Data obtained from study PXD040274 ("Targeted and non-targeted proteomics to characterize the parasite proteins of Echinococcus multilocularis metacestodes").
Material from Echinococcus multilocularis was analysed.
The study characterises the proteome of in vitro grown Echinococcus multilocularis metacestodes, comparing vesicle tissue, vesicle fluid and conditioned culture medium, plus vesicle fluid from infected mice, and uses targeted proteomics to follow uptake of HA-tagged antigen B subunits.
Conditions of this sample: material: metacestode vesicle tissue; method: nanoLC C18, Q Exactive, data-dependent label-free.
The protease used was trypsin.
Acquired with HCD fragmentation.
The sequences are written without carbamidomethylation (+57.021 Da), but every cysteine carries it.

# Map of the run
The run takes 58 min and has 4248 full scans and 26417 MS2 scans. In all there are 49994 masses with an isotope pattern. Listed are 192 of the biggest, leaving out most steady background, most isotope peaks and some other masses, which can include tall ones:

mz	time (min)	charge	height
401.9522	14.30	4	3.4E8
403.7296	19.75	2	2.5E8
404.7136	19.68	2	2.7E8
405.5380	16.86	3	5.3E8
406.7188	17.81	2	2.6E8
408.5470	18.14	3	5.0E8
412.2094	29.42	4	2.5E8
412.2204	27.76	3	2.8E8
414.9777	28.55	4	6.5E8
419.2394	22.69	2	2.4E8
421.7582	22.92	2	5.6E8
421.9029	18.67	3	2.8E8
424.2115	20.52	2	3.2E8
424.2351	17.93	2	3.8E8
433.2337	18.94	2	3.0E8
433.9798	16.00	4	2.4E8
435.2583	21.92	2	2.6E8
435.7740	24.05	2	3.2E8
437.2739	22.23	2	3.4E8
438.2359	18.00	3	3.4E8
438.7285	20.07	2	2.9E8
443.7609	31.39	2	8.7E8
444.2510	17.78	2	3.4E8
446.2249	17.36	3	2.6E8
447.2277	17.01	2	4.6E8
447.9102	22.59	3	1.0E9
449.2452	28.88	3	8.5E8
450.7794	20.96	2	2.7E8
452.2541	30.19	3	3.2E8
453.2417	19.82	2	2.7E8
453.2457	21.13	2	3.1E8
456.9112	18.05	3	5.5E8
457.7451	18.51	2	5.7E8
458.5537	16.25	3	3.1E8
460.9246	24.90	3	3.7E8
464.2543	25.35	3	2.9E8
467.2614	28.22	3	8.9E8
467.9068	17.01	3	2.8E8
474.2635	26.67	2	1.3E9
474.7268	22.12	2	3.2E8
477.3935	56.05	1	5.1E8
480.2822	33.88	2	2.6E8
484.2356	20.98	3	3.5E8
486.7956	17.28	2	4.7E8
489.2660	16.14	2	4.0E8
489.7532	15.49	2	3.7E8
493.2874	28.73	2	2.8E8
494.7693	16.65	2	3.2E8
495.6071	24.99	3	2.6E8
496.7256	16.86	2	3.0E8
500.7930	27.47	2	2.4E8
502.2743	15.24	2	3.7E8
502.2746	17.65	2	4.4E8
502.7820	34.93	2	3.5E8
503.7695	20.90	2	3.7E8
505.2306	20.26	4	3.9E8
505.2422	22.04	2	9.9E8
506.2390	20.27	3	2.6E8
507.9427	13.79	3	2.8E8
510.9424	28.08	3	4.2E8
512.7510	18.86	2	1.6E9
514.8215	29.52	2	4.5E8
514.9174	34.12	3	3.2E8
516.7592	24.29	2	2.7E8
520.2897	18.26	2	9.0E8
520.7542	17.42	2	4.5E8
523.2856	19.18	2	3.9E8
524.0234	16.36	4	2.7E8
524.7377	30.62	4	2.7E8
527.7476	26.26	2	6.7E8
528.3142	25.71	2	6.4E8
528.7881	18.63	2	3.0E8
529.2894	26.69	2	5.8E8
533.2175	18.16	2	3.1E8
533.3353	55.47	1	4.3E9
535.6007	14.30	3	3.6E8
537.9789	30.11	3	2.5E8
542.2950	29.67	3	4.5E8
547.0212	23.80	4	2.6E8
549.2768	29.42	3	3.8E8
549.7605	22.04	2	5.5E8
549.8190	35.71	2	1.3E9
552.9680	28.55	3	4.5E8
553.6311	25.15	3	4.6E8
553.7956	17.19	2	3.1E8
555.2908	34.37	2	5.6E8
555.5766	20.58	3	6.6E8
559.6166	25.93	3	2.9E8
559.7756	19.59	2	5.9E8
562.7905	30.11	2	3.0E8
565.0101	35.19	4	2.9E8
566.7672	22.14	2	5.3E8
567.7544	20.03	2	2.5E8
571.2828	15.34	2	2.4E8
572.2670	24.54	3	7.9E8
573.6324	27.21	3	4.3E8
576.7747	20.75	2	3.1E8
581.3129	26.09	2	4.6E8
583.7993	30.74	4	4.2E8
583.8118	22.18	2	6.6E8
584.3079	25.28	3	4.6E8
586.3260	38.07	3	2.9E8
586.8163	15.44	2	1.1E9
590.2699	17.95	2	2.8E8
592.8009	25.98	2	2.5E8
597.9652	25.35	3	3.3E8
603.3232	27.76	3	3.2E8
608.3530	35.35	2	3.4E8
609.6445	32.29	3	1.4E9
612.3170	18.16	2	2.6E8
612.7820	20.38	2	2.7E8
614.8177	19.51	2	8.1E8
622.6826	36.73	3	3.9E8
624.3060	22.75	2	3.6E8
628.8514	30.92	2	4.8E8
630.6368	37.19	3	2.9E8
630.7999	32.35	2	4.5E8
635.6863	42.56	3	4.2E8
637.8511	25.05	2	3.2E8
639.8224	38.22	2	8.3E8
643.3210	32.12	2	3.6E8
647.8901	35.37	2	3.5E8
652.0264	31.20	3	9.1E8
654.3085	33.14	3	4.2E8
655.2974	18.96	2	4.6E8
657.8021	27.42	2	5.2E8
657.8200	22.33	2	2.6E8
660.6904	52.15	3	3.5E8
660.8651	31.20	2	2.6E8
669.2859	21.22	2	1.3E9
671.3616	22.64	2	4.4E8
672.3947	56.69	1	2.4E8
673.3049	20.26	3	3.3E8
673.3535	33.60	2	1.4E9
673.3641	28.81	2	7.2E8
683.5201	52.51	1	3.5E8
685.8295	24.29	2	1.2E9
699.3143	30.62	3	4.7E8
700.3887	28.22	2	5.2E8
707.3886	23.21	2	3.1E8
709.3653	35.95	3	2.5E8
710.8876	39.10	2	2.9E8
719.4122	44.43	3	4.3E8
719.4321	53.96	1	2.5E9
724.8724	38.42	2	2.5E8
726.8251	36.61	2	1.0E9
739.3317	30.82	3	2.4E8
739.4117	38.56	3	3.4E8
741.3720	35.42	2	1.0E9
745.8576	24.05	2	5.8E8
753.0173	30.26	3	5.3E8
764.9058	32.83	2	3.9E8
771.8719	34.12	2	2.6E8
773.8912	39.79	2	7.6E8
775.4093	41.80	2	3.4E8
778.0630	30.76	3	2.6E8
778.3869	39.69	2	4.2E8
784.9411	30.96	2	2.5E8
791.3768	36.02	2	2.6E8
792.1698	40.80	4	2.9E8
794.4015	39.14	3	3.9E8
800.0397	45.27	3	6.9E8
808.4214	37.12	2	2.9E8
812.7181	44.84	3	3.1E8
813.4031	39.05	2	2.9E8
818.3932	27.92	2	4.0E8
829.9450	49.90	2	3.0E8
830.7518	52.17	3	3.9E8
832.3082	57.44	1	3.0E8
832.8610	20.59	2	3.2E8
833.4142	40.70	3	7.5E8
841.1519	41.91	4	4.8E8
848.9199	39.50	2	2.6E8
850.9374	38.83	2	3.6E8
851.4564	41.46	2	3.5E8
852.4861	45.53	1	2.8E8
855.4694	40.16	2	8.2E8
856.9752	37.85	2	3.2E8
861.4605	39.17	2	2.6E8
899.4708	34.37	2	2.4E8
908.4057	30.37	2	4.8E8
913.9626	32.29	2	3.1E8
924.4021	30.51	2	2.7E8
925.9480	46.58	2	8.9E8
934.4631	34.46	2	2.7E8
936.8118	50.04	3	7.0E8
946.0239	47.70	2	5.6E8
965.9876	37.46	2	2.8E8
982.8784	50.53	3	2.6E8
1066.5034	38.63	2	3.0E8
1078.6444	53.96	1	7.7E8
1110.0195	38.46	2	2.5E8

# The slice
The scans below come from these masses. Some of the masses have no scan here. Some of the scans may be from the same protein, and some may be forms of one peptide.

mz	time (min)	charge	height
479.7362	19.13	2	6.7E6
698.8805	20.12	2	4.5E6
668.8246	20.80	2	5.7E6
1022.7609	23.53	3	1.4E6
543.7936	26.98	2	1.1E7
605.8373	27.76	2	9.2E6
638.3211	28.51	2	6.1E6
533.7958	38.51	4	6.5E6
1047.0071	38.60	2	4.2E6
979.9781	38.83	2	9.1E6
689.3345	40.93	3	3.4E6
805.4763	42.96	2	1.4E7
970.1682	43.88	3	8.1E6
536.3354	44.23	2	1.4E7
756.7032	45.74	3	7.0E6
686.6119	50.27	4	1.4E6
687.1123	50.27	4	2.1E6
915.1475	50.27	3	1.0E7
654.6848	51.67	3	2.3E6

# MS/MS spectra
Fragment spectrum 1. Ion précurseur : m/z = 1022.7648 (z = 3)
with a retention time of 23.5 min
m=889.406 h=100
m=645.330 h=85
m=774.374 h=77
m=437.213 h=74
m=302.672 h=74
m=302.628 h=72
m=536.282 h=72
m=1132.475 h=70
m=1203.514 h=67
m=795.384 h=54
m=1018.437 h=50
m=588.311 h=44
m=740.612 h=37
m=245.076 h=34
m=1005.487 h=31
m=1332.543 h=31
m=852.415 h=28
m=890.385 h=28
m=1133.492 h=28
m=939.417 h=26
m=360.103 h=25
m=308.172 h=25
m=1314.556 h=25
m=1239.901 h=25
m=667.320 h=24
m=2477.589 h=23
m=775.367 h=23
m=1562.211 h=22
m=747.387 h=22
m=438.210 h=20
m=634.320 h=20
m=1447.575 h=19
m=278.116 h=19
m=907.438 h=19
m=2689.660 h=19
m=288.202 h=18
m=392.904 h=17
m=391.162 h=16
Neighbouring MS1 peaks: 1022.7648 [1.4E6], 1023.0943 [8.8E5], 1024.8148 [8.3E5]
Match: VAHEVMQGSYNSADEDEANEDEGGNELR isolated at M+1, probability 98%
Fragment matches: internal DE = 245.08 | y2 = 288.20 | b3 = 308.17 | internal DED = 360.10 | b4 = 437.21 | b5 = 536.28 | y5 = 588.31 | y6 = 645.33 | b6 = 667.32 | y7 = 774.37 | b7 = 795.38 | b8 = 852.42 | y8 = 889.41 | b9 = 939.42 | y9 = 1018.44 | y10 = 1132.48 | y11 = 1203.51 | y12-H2O = 1314.56 | y12 = 1332.54 | y13 = 1447.58

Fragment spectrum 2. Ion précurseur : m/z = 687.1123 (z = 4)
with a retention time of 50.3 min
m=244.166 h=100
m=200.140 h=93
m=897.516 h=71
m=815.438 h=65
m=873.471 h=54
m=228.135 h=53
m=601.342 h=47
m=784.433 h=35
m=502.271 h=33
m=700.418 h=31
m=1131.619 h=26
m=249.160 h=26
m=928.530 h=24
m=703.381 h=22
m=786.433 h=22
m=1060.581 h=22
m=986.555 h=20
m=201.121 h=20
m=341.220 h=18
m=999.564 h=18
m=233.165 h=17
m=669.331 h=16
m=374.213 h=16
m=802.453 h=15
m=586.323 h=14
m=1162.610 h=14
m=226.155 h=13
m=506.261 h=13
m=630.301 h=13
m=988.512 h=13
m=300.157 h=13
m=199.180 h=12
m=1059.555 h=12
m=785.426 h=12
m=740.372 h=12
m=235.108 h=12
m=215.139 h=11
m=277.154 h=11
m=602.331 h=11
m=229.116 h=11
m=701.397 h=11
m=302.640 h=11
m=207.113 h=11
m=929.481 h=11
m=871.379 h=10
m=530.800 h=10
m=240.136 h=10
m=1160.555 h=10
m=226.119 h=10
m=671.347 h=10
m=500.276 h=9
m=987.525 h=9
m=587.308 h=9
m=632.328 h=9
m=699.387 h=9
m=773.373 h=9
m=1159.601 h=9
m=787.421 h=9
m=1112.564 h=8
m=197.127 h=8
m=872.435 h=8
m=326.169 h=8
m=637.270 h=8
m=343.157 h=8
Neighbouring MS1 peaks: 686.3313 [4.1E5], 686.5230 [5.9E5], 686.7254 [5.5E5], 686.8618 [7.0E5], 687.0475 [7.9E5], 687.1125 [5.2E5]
Match: NILTEVEEKDSELGSLLSSLNLDPK isolated at M+2, probability 90%
Fragment matches: a2 = 200.14 | y2-H2O = 226.16 | b2 = 228.14 | y2 = 244.17 | internal ELG = 300.16 | b3 = 341.22 | y5 = 586.32 | y7 = 786.43 | y8 = 873.47 | y9 = 986.56

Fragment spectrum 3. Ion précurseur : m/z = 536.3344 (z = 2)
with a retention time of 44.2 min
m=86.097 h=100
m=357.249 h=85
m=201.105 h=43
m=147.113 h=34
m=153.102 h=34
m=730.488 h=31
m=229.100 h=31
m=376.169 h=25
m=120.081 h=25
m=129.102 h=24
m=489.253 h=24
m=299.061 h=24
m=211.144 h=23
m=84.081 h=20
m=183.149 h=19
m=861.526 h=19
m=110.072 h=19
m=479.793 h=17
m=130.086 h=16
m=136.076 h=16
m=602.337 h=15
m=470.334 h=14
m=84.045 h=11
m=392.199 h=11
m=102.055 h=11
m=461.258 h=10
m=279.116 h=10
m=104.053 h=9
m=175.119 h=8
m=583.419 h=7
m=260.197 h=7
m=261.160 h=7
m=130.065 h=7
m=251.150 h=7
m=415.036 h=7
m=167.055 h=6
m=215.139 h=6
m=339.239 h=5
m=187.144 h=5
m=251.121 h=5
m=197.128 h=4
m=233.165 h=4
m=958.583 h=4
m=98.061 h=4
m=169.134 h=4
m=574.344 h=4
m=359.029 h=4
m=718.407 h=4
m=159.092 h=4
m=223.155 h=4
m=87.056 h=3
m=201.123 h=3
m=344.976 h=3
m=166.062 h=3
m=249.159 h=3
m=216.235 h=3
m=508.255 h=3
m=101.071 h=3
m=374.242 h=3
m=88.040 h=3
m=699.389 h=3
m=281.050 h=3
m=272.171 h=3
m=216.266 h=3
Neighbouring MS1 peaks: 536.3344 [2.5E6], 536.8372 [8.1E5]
Match: IPMFIIPLK, probability 99%
Fragment matches: Imm-K-NH3 = 84.08 | Imm-L/I = 86.10 | Imm-M = 104.05 | Imm-F = 120.08 | y1-H2O = 129.10 | y1-NH3 = 130.09 | y1 = 147.11 | a2 = 183.15 | internal PM-CO = 201.11 | b2 = 211.14 | internal PM = 229.10 | internal FI-CO = 233.17 | internal MF-CO = 251.12 | y2 = 260.20 | internal FI = 261.16 | internal MF = 279.12 | y3-H2O = 339.24 | y3 = 357.25 | internal FII = 374.24 | internal PMF = 376.17 | internal MFI = 392.20 | a4 = 461.26 | y4 = 470.33 | y8 2+ = 479.79 | b4 = 489.25 | a5 = 574.34 | y5 = 583.42 | b5 = 602.34 | internal PMFIIP = 699.39 | y6 = 730.49 | y7 = 861.53 | y8 = 958.58

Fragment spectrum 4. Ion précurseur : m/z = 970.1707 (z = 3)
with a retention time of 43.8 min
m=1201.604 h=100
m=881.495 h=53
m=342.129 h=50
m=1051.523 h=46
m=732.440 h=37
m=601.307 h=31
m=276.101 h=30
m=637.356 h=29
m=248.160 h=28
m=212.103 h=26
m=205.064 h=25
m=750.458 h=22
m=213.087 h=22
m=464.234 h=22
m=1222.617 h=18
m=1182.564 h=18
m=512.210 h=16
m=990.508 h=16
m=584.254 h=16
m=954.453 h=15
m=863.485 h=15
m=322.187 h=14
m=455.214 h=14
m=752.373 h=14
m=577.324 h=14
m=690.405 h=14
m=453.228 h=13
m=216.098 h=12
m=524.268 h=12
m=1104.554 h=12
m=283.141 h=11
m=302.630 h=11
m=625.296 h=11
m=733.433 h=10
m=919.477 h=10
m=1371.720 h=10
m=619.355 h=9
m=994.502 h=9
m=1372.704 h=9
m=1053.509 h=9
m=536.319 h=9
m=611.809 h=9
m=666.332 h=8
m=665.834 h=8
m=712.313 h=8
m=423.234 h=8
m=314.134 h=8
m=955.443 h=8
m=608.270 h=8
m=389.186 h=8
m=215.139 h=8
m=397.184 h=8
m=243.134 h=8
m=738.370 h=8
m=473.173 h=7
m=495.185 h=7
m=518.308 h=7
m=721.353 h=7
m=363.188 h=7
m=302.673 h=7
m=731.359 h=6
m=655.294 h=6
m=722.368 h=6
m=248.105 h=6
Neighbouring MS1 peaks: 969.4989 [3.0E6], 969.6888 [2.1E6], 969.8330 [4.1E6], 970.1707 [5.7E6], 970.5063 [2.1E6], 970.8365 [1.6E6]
Match: ALHTLTLMPDEIEAGLPNANDLITDTK isolated at M+2, probability 99%
Fragment matches: internal PN = 212.10 | internal PD = 213.09 | internal TL = 215.14 | internal EI = 243.13 | y2 = 248.16 | internal PNA = 283.14 | b3 = 322.19 | internal PDE = 342.13 | y3 = 363.19 | internal PNAN = 397.18 | b4 = 423.23 | internal PDEI = 455.21 | y4 = 464.23 | internal MPDE = 473.17 | internal PNAND = 512.21 | b5-H2O = 518.31 | b5 = 536.32 | y5 = 577.32 | internal PDEIE = 584.25 | y11 2+ = 601.31 | b11 2+ = 611.81 | b6-H2O = 619.36 | internal PNANDL = 625.30 | internal PDEIEA = 655.29 | y6 = 690.41 | b7-H2O = 732.44 | b7 = 750.46 | b8-H2O = 863.49 | b8 = 881.50 | y8 = 919.48 | y9 = 990.51 | b19 2+ = 994.50 | b20 2+ = 1051.52 | y10 = 1104.55 | y11 = 1201.60 | b11 = 1222.62 | y13 = 1371.72

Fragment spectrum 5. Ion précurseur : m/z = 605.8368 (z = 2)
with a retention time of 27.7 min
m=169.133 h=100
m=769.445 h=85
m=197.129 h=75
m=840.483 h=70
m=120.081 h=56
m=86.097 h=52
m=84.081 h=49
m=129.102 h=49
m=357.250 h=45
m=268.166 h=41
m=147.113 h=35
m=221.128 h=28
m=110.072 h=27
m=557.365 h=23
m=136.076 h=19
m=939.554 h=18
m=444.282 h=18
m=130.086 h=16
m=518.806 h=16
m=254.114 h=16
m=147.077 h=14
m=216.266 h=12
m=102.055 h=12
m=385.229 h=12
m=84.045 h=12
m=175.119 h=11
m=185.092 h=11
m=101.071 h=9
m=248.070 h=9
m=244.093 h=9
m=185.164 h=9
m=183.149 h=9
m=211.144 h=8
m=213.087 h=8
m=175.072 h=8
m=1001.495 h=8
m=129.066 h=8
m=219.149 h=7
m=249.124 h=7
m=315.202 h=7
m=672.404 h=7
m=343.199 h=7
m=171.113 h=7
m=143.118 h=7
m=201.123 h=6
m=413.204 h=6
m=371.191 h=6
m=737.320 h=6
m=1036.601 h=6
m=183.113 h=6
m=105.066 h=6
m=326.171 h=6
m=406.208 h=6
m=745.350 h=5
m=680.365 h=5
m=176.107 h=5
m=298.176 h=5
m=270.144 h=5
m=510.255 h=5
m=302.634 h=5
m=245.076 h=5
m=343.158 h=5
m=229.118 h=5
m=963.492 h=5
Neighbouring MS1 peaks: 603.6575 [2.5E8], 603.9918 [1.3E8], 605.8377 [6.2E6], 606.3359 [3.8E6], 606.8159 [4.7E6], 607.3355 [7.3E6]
Match: SSPVAPDISPIK, probability 99%
Fragment matches: Imm-K-NH3 = 84.08 | Imm-L/I = 86.10 | y1-H2O = 129.10 | y1-NH3 = 130.09 | a2 = 147.08 | y1 = 147.11 | b2 = 175.07 | b3-H2O = 254.11 | internal PVA = 268.17 | internal ISP = 298.18 | internal PDI = 326.17 | a4 = 343.20 | y3 = 357.25 | b4 = 371.19 | y7 2+ = 385.23 | internal PDIS = 413.20 | y4 = 444.28 | internal PDISP = 510.26 | y10 2+ = 518.81 | y5 = 557.37 | y7 = 769.45 | y8 = 840.48 | y9 = 939.55 | y10 = 1036.60

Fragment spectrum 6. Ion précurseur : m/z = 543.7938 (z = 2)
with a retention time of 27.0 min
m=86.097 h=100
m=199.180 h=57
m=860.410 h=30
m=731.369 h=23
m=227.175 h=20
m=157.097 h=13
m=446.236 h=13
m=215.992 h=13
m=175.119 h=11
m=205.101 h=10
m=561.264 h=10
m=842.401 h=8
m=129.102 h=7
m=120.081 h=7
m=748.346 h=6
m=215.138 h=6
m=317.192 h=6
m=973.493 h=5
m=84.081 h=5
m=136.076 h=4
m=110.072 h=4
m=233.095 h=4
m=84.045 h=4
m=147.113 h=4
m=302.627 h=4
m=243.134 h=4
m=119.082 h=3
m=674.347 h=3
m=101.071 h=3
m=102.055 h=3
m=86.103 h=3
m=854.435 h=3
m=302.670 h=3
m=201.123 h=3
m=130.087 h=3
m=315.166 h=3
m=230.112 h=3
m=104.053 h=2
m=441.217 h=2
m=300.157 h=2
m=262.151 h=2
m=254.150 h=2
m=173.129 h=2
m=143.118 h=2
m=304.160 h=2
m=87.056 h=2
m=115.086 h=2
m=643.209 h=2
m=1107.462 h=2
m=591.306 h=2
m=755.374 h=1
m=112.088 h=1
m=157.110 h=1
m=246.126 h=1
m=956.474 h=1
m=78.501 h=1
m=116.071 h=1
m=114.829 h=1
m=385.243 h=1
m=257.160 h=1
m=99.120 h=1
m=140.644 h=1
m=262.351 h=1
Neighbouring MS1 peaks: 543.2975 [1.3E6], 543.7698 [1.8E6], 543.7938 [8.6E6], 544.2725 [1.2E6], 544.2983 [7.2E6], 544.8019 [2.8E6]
Match: LLEGLDEAAR, probability 99%
Fragment matches: Imm-E-H2O = 84.05 | Imm-L/I = 86.10 | Imm-E = 102.06 | Imm-R-NH3 = 112.09 | y1-H2O = 157.11 | y1 = 175.12 | a2 = 199.18 | internal LE-CO = 215.14 | b2 = 227.18 | internal LE = 243.13 | internal LEG = 300.16 | y3 = 317.19 | y4 = 446.24 | y5 = 561.26 | y6 = 674.35 | y7 = 731.37 | y8-H2O = 842.40 | y8 = 860.41 | y9-NH3 = 956.47 | y9 = 973.49

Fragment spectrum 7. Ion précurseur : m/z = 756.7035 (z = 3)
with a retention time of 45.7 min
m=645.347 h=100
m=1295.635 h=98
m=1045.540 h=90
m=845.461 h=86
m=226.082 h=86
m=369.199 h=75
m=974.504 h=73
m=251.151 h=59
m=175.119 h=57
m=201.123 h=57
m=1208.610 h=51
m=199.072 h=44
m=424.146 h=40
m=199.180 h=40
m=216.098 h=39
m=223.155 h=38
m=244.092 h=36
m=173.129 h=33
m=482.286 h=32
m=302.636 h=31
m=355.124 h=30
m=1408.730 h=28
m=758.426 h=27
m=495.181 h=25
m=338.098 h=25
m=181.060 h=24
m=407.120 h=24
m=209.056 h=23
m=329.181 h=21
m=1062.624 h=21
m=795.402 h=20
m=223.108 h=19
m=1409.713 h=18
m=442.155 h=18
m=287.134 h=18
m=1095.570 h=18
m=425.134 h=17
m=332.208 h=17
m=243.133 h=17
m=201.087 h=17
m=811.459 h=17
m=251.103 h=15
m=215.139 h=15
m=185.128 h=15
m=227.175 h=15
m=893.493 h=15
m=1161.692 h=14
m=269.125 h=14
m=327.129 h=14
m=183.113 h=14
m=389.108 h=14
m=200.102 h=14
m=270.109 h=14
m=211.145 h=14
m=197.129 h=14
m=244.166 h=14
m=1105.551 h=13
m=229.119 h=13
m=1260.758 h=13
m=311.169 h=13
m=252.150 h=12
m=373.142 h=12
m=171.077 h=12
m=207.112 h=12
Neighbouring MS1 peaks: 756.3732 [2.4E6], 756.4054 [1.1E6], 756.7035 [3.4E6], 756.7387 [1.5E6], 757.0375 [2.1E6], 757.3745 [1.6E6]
Match: ENESAQSLISYAESIYIGHR isolated at M+1, probability 90%
Fragment matches: internal SL-CO = 173.13 | y1 = 175.12 | internal SL-H2O = 183.11 | internal LI-CO = 199.18 | internal AQ = 200.10 | internal AE = 201.09 | internal SL = 201.12 | a2 = 216.10 | internal SY-CO = 223.11 | b2-H2O = 226.08 | internal LI = 227.18 | b2 = 244.09 | internal SY = 251.10 | internal SAQ-H2O = 269.13 | internal SAQ = 287.13 | internal QSL-H2O = 311.17 | internal QSL = 329.18 | b3-H2O = 355.12 | y3 = 369.20 | b4-H2O = 442.16 | y4 = 482.29 | y5 = 645.35 | y6 = 758.43 | y7 = 845.46 | y8 = 974.50 | y9 = 1045.54 | y10 = 1208.61 | y11 = 1295.64 | y12 = 1408.73

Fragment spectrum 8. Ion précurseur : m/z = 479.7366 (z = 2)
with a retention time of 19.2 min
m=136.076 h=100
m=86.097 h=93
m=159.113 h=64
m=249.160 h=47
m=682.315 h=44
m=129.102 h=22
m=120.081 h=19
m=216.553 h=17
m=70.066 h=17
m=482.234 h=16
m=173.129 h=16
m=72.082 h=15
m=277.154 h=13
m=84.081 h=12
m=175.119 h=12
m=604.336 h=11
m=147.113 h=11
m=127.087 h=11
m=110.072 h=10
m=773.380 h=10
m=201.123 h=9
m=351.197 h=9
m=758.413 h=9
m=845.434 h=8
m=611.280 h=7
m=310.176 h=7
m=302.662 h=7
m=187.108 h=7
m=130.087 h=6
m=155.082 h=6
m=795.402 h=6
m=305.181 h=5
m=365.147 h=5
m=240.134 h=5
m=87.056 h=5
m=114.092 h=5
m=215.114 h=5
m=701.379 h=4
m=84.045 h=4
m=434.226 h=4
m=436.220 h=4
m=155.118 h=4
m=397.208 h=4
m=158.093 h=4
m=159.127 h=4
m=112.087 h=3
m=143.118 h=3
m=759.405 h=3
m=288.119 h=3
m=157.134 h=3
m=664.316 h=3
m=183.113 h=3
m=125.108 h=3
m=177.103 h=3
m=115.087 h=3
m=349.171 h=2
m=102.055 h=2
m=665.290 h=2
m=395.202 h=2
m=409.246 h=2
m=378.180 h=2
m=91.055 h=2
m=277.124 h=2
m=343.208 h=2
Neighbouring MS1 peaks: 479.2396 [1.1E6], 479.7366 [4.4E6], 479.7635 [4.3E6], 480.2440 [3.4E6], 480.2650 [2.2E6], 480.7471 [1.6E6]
Match: YLAESYGR, probability 99%
Fragment matches: Imm-E-H2O = 84.05 | Imm-L/I = 86.10 | Imm-E = 102.06 | Imm-R-NH3 = 112.09 | Imm-Y = 136.08 | y1-NH3 = 158.09 | y1 = 175.12 | y2-NH3 = 215.11 | a2 = 249.16 | b2 = 277.15 | internal AES = 288.12 | y3-NH3 = 378.18 | y3 = 395.20 | y4 = 482.23 | y5 = 611.28 | y6-NH3 = 665.29 | y6 = 682.32 | y7 = 795.40
Probably mixed in: LSGPGLESAK, charge 2, m/z 479.76; its peaks: y1 = 147.11 | b2 = 201.12 | y3 = 305.18 | y4 = 434.23 | y7 = 701.38 | y9 = 845.43

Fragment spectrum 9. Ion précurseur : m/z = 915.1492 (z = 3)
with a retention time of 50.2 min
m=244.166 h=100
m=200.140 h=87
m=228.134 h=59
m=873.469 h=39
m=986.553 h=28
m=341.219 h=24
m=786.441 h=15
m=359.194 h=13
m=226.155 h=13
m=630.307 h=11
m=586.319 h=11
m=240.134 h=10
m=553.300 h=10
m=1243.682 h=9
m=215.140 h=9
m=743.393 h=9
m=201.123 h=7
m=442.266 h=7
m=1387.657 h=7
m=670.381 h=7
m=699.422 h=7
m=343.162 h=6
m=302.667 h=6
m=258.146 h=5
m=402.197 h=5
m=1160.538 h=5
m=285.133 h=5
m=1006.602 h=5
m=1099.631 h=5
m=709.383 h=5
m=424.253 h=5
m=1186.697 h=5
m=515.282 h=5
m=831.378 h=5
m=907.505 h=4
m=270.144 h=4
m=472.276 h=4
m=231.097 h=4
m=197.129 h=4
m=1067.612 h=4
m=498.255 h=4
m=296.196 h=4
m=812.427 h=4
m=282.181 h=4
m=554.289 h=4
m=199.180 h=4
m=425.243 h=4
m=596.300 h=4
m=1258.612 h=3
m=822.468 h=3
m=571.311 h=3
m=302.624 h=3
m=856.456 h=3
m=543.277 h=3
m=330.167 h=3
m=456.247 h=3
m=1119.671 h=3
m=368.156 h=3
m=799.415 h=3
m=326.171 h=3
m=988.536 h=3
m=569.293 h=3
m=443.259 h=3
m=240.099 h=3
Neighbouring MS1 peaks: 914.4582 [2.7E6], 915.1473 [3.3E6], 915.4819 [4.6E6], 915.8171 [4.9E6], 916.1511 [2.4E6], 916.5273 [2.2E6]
Match: NILTEVEEKDSELGSLLSSLNLDPK, probability 99%
Fragment matches: internal LT-H2O = 197.13 | a2 = 200.14 | internal SL = 201.12 | internal LT = 215.14 | y2-H2O = 226.16 | b2 = 228.13 | internal TE = 231.10 | internal EK-H2O = 240.13 | y2 = 244.17 | internal EK = 258.15 | internal LDP = 326.17 | internal TEV = 330.17 | b3 = 341.22 | internal NLD = 343.16 | y3 = 359.19 | internal SSLN = 402.20 | b4-H2O = 424.25 | b4-NH3 = 425.24 | b4 = 442.27 | internal LNLD = 456.25 | y4 = 472.28 | b5-H2O = 553.30 | b5-NH3 = 554.29 | y5-NH3 = 569.29 | b5 = 571.31 | y5 = 586.32 | b6 = 670.38 | y7 = 786.44 | b7 = 799.42 | y8 = 873.47 | y9 = 986.55 | y10 = 1099.63 | y12 = 1243.68 | b11 = 1258.61 | b12 = 1387.66

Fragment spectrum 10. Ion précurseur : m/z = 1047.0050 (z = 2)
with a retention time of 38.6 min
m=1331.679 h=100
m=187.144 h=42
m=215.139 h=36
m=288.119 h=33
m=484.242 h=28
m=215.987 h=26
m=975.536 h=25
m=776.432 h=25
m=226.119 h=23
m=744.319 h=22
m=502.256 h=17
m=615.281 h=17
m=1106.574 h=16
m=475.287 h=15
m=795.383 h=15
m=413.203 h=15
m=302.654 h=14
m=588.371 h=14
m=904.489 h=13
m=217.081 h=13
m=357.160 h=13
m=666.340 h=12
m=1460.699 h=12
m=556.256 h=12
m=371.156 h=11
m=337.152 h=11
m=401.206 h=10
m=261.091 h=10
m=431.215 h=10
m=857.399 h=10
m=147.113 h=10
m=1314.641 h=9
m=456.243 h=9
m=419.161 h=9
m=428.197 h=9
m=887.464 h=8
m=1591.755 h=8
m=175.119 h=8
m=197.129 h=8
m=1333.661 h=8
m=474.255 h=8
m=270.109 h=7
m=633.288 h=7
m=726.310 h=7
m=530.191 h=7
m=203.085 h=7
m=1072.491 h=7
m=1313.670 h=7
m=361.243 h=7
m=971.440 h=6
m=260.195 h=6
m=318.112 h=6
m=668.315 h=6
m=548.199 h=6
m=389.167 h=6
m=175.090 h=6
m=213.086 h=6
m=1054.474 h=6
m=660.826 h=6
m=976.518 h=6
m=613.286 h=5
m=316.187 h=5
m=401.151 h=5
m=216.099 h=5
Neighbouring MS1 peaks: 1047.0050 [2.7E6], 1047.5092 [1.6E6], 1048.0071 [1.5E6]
Match: TLTDAMEPQMAQGMINTIK, probability 99%
Fragment matches: y1 = 147.11 | internal AM-CO = 175.09 | a2 = 187.14 | b2-H2O = 197.13 | internal AM = 203.09 | b2 = 215.14 | internal NT = 216.10 | internal TD = 217.08 | internal PQ = 226.12 | y2 = 260.20 | internal ME = 261.09 | internal TDA-H2O = 270.11 | internal TDA = 288.12 | b3 = 316.19 | internal DAM = 318.11 | internal PQM = 357.16 | y3 = 361.24 | b4-H2O = 413.20 | internal TDAM = 419.16 | internal PQMA = 428.20 | b4 = 431.22 | a5 = 474.26 | y4 = 475.29 | b5-H2O = 484.24 | b5 = 502.26 | internal PQMAQ = 556.26 | y5 = 588.37 | b6-H2O = 615.28 | b6 = 633.29 | y12 2+ = 666.34 | b7-H2O = 744.32 | y7 = 776.43 | y8-NH3 = 887.46 | y8 = 904.49 | y9 = 975.54 | y10 = 1106.57 | y12-H2O = 1313.67 | y12-NH3 = 1314.64 | y12 = 1331.68 | y13 = 1460.70 | y14 = 1591.76

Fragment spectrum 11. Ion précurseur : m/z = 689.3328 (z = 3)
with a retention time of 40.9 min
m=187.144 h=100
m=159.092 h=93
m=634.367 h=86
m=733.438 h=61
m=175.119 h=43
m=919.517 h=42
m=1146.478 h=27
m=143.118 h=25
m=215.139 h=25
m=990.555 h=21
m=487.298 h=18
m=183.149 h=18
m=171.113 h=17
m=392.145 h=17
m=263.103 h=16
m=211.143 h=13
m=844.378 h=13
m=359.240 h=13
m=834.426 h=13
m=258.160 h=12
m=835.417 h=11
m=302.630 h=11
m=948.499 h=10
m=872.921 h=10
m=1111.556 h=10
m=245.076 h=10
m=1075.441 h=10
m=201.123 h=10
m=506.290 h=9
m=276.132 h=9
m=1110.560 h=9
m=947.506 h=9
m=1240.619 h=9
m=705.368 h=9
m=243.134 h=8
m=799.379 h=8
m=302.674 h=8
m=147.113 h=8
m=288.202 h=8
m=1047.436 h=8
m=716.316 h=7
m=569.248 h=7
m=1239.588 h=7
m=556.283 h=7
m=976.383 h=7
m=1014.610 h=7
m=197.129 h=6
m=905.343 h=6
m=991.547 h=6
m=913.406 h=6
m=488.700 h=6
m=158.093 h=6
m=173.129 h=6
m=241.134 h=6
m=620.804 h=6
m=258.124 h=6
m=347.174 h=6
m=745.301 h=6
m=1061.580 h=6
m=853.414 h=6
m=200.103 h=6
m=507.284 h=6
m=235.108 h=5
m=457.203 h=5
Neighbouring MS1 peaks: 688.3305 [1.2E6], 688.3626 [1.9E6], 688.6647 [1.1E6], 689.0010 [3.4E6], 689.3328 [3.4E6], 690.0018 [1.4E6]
Match: VACTHFQCAAWVFQALR isolated at M+1, probability 99%
Fragment matches: a2 = 143.12 | y1-NH3 = 158.09 | Imm-W = 159.09 | b2 = 171.11 | y1 = 175.12 | internal QA = 200.10 | internal AW = 258.12 | internal FQ = 276.13 | y2 = 288.20 | internal FQA = 347.17 | y3 = 359.24 | y4 = 487.30 | b5 = 569.25 | y5 = 634.37 | b6 = 716.32 | y6 = 733.44 | b7 = 844.38 | y7 = 919.52 | y8 = 990.56 | y9 = 1061.58 | b9 = 1075.44 | b10 = 1146.48

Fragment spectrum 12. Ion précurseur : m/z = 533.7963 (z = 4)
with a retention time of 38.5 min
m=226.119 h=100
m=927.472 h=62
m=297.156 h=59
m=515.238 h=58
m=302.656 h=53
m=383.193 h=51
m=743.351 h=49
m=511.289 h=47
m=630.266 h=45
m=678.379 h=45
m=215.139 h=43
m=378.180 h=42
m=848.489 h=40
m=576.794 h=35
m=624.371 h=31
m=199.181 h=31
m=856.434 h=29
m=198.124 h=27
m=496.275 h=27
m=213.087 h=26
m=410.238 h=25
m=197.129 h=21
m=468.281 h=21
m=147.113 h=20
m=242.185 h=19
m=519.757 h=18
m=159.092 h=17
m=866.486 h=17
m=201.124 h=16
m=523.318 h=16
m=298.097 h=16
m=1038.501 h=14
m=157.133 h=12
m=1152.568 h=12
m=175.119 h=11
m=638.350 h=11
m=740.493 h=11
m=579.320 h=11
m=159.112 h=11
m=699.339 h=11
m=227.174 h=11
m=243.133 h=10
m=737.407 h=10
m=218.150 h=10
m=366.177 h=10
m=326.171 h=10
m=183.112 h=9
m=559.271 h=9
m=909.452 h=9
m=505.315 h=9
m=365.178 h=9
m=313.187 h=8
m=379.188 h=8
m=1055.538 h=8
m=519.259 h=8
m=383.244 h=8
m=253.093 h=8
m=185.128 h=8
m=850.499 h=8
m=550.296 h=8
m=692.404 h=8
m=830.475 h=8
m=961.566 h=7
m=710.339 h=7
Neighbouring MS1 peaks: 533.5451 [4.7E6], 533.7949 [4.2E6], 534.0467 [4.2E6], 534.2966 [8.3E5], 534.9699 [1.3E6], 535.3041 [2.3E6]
Match: ELLKPDLGLPQALLDHCAK isolated at M+1, probability 99%
Fragment matches: y1 = 147.11 | internal AL-CO = 157.13 | internal AL = 185.13 | internal PQ-CO = 198.12 | internal LL-CO = 199.18 | y2-NH3 = 201.12 | internal PD = 213.09 | a2 = 215.14 | y2 = 218.15 | internal PQ = 226.12 | internal LL = 227.17 | internal LK = 242.19 | b2 = 243.13 | internal DH = 253.09 | internal PQA = 297.16 | internal HC = 298.10 | internal QAL = 313.19 | internal PDL = 326.17 | internal LDH = 366.18 | y3 = 378.18 | internal PDLG = 383.19 | internal LPQA = 410.24 | internal PDLGL = 496.28 | y4 = 515.24 | y9-H2O 2+ = 519.26 | y9-NH3 2+ = 519.76 | y10 2+ = 576.79 | y5 = 630.27 | internal PQALLD = 638.35 | b6-H2O = 678.38 | y6 = 743.35 | b8-H2O = 848.49 | y7 = 856.43 | y8-H2O = 909.45 | y8 = 927.47 | b9-H2O = 961.57 | y9-NH3 = 1038.50 | y9 = 1055.54

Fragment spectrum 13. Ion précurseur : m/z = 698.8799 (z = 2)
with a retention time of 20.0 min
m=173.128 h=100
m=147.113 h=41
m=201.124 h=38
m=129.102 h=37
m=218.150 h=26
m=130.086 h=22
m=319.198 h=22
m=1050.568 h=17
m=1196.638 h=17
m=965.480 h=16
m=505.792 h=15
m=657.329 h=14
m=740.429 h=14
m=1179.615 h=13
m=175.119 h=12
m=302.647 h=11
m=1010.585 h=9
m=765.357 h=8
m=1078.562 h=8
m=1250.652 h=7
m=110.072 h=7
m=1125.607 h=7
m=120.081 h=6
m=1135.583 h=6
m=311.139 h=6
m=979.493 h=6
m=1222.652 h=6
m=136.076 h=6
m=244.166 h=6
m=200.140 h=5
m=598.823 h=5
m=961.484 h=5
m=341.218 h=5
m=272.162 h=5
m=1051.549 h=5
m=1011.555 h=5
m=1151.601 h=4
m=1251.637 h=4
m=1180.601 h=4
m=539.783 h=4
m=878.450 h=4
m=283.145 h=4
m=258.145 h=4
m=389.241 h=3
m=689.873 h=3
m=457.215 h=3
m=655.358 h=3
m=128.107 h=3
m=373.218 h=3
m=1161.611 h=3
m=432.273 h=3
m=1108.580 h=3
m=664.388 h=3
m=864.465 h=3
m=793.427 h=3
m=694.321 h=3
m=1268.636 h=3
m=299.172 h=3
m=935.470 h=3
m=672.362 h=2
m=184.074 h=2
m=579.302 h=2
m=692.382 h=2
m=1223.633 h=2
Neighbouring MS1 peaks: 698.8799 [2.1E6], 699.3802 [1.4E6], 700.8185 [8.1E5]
Match: SIADNRPPNITAK, probability 99%
Fragment matches: y1-H2O = 129.10 | y1-NH3 = 130.09 | y1 = 147.11 | a2 = 173.13 | y2-H2O = 200.14 | b2 = 201.12 | y2 = 218.15 | a3 = 244.17 | b3 = 272.16 | y3 = 319.20 | internal ADNR = 457.22 | y9 2+ = 505.79 | b10 2+ = 539.78 | y11 2+ = 598.82 | y12 2+ = 655.36 | b6 = 657.33 | prec-H2O 2+ = 689.87 | y7 = 740.43 | b9 = 965.48 | y9 = 1010.59 | a10 = 1050.57 | b10 = 1078.56 | y10-NH3 = 1108.58 | y10 = 1125.61 | b11-H2O = 1161.61 | b11 = 1179.62 | y11 = 1196.64 | a12 = 1222.65 | b12 = 1250.65

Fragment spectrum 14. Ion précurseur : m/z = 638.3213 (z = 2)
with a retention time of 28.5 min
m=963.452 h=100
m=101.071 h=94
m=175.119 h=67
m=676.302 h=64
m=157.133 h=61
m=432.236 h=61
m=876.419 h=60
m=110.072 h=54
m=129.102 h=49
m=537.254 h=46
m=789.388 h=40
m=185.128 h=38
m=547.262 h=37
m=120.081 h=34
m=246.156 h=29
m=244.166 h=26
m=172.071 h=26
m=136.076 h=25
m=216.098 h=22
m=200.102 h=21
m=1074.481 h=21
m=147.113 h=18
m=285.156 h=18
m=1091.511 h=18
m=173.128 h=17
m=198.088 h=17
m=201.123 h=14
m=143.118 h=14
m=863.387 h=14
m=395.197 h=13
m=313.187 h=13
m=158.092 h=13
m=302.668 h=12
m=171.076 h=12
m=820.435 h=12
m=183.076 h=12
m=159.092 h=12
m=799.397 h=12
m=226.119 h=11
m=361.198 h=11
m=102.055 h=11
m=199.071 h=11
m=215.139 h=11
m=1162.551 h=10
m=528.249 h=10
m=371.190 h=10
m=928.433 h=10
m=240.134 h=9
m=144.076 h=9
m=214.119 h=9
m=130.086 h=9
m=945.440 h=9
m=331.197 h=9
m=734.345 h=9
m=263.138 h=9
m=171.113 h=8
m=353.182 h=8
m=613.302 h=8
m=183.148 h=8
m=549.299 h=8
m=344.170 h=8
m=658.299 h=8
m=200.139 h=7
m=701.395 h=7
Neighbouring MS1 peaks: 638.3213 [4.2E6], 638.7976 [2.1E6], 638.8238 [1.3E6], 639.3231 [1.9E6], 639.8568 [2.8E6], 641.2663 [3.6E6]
Match: LAQSSIEDAWR, probability 99%
Fragment matches: Imm-Q = 101.07 | Imm-E = 102.06 | a2 = 157.13 | y1-NH3 = 158.09 | Imm-W = 159.09 | internal SI-CO = 173.13 | y1 = 175.12 | b2 = 185.13 | internal QS-H2O = 198.09 | internal AQ = 200.10 | internal SI = 201.12 | internal QS = 216.10 | b3 = 313.19 | y2-NH3 = 344.17 | y2 = 361.20 | y6 2+ = 395.20 | y3 = 432.24 | y9-H2O 2+ = 537.25 | y4 = 547.26 | y5-H2O = 658.30 | y5 = 676.30 | y6 = 789.39 | y7 = 876.42 | y8-H2O = 945.44 | y8 = 963.45 | y9-NH3 = 1074.48 | y9 = 1091.51 | y10 = 1162.55

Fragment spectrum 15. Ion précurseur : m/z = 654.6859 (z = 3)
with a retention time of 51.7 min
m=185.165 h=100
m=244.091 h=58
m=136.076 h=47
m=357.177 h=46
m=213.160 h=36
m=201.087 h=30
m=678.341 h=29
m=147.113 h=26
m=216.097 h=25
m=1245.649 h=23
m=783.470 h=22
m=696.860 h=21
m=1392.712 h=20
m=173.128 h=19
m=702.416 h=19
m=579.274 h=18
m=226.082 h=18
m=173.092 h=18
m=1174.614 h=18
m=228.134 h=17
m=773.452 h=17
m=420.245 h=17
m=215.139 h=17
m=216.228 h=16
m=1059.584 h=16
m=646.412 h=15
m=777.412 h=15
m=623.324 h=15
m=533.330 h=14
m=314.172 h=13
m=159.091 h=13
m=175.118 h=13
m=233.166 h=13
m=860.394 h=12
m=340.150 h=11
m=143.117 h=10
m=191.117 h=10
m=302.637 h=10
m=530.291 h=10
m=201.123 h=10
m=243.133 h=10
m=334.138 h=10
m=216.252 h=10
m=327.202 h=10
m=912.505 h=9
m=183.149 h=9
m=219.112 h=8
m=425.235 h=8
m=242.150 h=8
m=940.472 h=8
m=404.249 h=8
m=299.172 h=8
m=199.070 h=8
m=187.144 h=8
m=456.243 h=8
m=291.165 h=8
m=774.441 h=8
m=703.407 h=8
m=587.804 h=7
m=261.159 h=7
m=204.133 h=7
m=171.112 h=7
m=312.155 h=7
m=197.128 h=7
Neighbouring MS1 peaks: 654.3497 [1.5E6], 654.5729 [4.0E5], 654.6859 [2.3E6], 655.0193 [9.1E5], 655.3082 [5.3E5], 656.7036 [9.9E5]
Match: VLNEIFADFEHLLSSVK isolated at M+1, probability 99%
Fragment matches: y1 = 147.11 | a2 = 185.17 | b2 = 213.16 | b3 = 327.20 | internal FAD = 334.14 | internal LNE = 357.18 | y4 = 420.25 | b4 = 456.24 | y9 2+ = 530.29 | y5 = 533.33 | y10 2+ = 587.80 | y11 2+ = 623.32 | y6 = 646.41 | y12 2+ = 696.86 | y7 = 783.47 | y8 = 912.51 | y9 = 1059.58 | y10 = 1174.61 | y11 = 1245.65 | y12 = 1392.71

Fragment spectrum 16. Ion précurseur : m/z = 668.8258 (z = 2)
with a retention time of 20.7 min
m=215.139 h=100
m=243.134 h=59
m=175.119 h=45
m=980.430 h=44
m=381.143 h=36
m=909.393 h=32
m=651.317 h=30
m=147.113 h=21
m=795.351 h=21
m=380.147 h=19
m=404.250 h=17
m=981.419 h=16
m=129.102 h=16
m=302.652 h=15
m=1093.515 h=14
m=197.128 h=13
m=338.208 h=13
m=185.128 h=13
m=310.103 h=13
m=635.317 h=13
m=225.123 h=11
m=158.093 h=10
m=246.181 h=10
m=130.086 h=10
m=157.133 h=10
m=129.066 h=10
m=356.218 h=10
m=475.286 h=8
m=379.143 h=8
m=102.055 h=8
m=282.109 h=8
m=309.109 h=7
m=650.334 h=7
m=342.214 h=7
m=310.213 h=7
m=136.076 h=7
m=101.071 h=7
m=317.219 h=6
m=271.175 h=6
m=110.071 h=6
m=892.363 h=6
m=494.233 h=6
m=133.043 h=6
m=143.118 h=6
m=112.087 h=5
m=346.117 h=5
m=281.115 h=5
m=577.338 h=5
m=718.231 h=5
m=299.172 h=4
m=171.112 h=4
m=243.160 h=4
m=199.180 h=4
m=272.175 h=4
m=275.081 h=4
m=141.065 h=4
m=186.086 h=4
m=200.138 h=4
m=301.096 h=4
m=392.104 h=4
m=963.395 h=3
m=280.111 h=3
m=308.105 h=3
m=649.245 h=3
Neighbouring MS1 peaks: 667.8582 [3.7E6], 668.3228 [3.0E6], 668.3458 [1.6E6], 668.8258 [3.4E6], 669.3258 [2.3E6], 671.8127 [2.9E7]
Match: EIIANCCASAVK isolated at M+1, probability 99%
Fragment matches: a1 = 102.06 | y1-H2O = 129.10 | y1-NH3 = 130.09 | Imm-C(cam) = 133.04 | internal AV-CO = 143.12 | y1 = 147.11 | internal IA-CO = 157.13 | internal AN-CO = 158.09 | internal AV = 171.11 | internal IA = 185.13 | internal AN = 186.09 | a2 = 215.14 | b2-H2O = 225.12 | b2 = 243.13 | y2 = 246.18 | internal NC = 275.08 | internal IAN = 299.17 | y3 = 317.22 | b3-H2O = 338.21 | internal ANC = 346.12 | b3 = 356.22 | internal CCA = 392.10 | y4 = 404.25 | y5 = 475.29 | y6 = 635.32 | y7 = 795.35 | y8-NH3 = 892.36 | y8 = 909.39 | y9-NH3 = 963.40 | y9 = 980.43 | y10 = 1093.52

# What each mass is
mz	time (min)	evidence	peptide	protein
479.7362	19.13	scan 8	YLAESYGR	Tyrosine protein phosphatase non receptor type (A0A068YB25)
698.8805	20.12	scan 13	SIADNRPPNITAK	Tyrosine protein phosphatase non receptor type (A0A068YB25)
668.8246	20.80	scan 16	EIIANCCASAVK isolated at M+1	Tyrosine protein phosphatase non receptor type (A0A068YB25)
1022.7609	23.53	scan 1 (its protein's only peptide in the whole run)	VAHEVMQGSYNSADEDEANEDEGGNELR isolated at M+1	adenylate cyclase (A0A068YF05) (rests on one peptide)
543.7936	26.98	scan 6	LLEGLDEAAR	Tyrosine protein phosphatase non receptor type (A0A068YB25)
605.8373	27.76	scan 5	SSPVAPDISPIK	Tyrosine protein phosphatase non receptor type (A0A068YB25)
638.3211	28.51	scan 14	LAQSSIEDAWR	Tyrosine protein phosphatase non receptor type (A0A068YB25)
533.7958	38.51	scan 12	ELLKPDLGLPQALLDHCAK isolated at M+1	Tyrosine protein phosphatase non receptor type (A0A068YB25)
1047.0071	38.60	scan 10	TLTDAMEPQMAQGMINTIK	Tyrosine protein phosphatase non receptor type (A0A068YB25)
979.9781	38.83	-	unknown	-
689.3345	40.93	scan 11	VACTHFQCAAWVFQALR isolated at M+1	Tyrosine protein phosphatase non receptor type (A0A068YB25)
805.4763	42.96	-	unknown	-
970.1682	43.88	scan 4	ALHTLTLMPDEIEAGLPNANDLITDTK isolated at M+2	Tyrosine protein phosphatase non receptor type (A0A068YB25)
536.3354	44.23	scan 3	IPMFIIPLK	Tyrosine protein phosphatase non receptor type (A0A068YB25)
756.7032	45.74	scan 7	ENESAQSLISYAESIYIGHR isolated at M+1	RhoGAP domain containing protein (A0A068Y5H5)
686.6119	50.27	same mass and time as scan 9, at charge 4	NILTEVEEKDSELGSLLSSLNLDPK	Tyrosine protein phosphatase non receptor type (A0A068YB25)
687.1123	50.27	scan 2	NILTEVEEKDSELGSLLSSLNLDPK isolated at M+2	Tyrosine protein phosphatase non receptor type (A0A068YB25)
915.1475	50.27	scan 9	NILTEVEEKDSELGSLLSSLNLDPK	Tyrosine protein phosphatase non receptor type (A0A068YB25)
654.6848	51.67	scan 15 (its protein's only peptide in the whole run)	VLNEIFADFEHLLSSVK isolated at M+1	adenylate cyclase (A0A068YF05) (rests on one peptide)

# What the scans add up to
- Scans 1 and 15: 2 peptides of adenylate cyclase (EmuJ_000840050, A0A068YF05). These scans cover residues 259-286 and 1002-1018 of its 1167 residues.
- Scans 2, 3, 4, 5, 6, 8, 9, 10, 11, 12, 13, 14 and 16: 12 peptides of Tyrosine protein phosphatase non receptor type (EmuJ_000945550, A0A068YB25). These scans cover residues 7-27, 115-131, 167-179, 183-190, 248-258, 262-280, 284-295, 363-406 and 503-539 of its 1882 residues.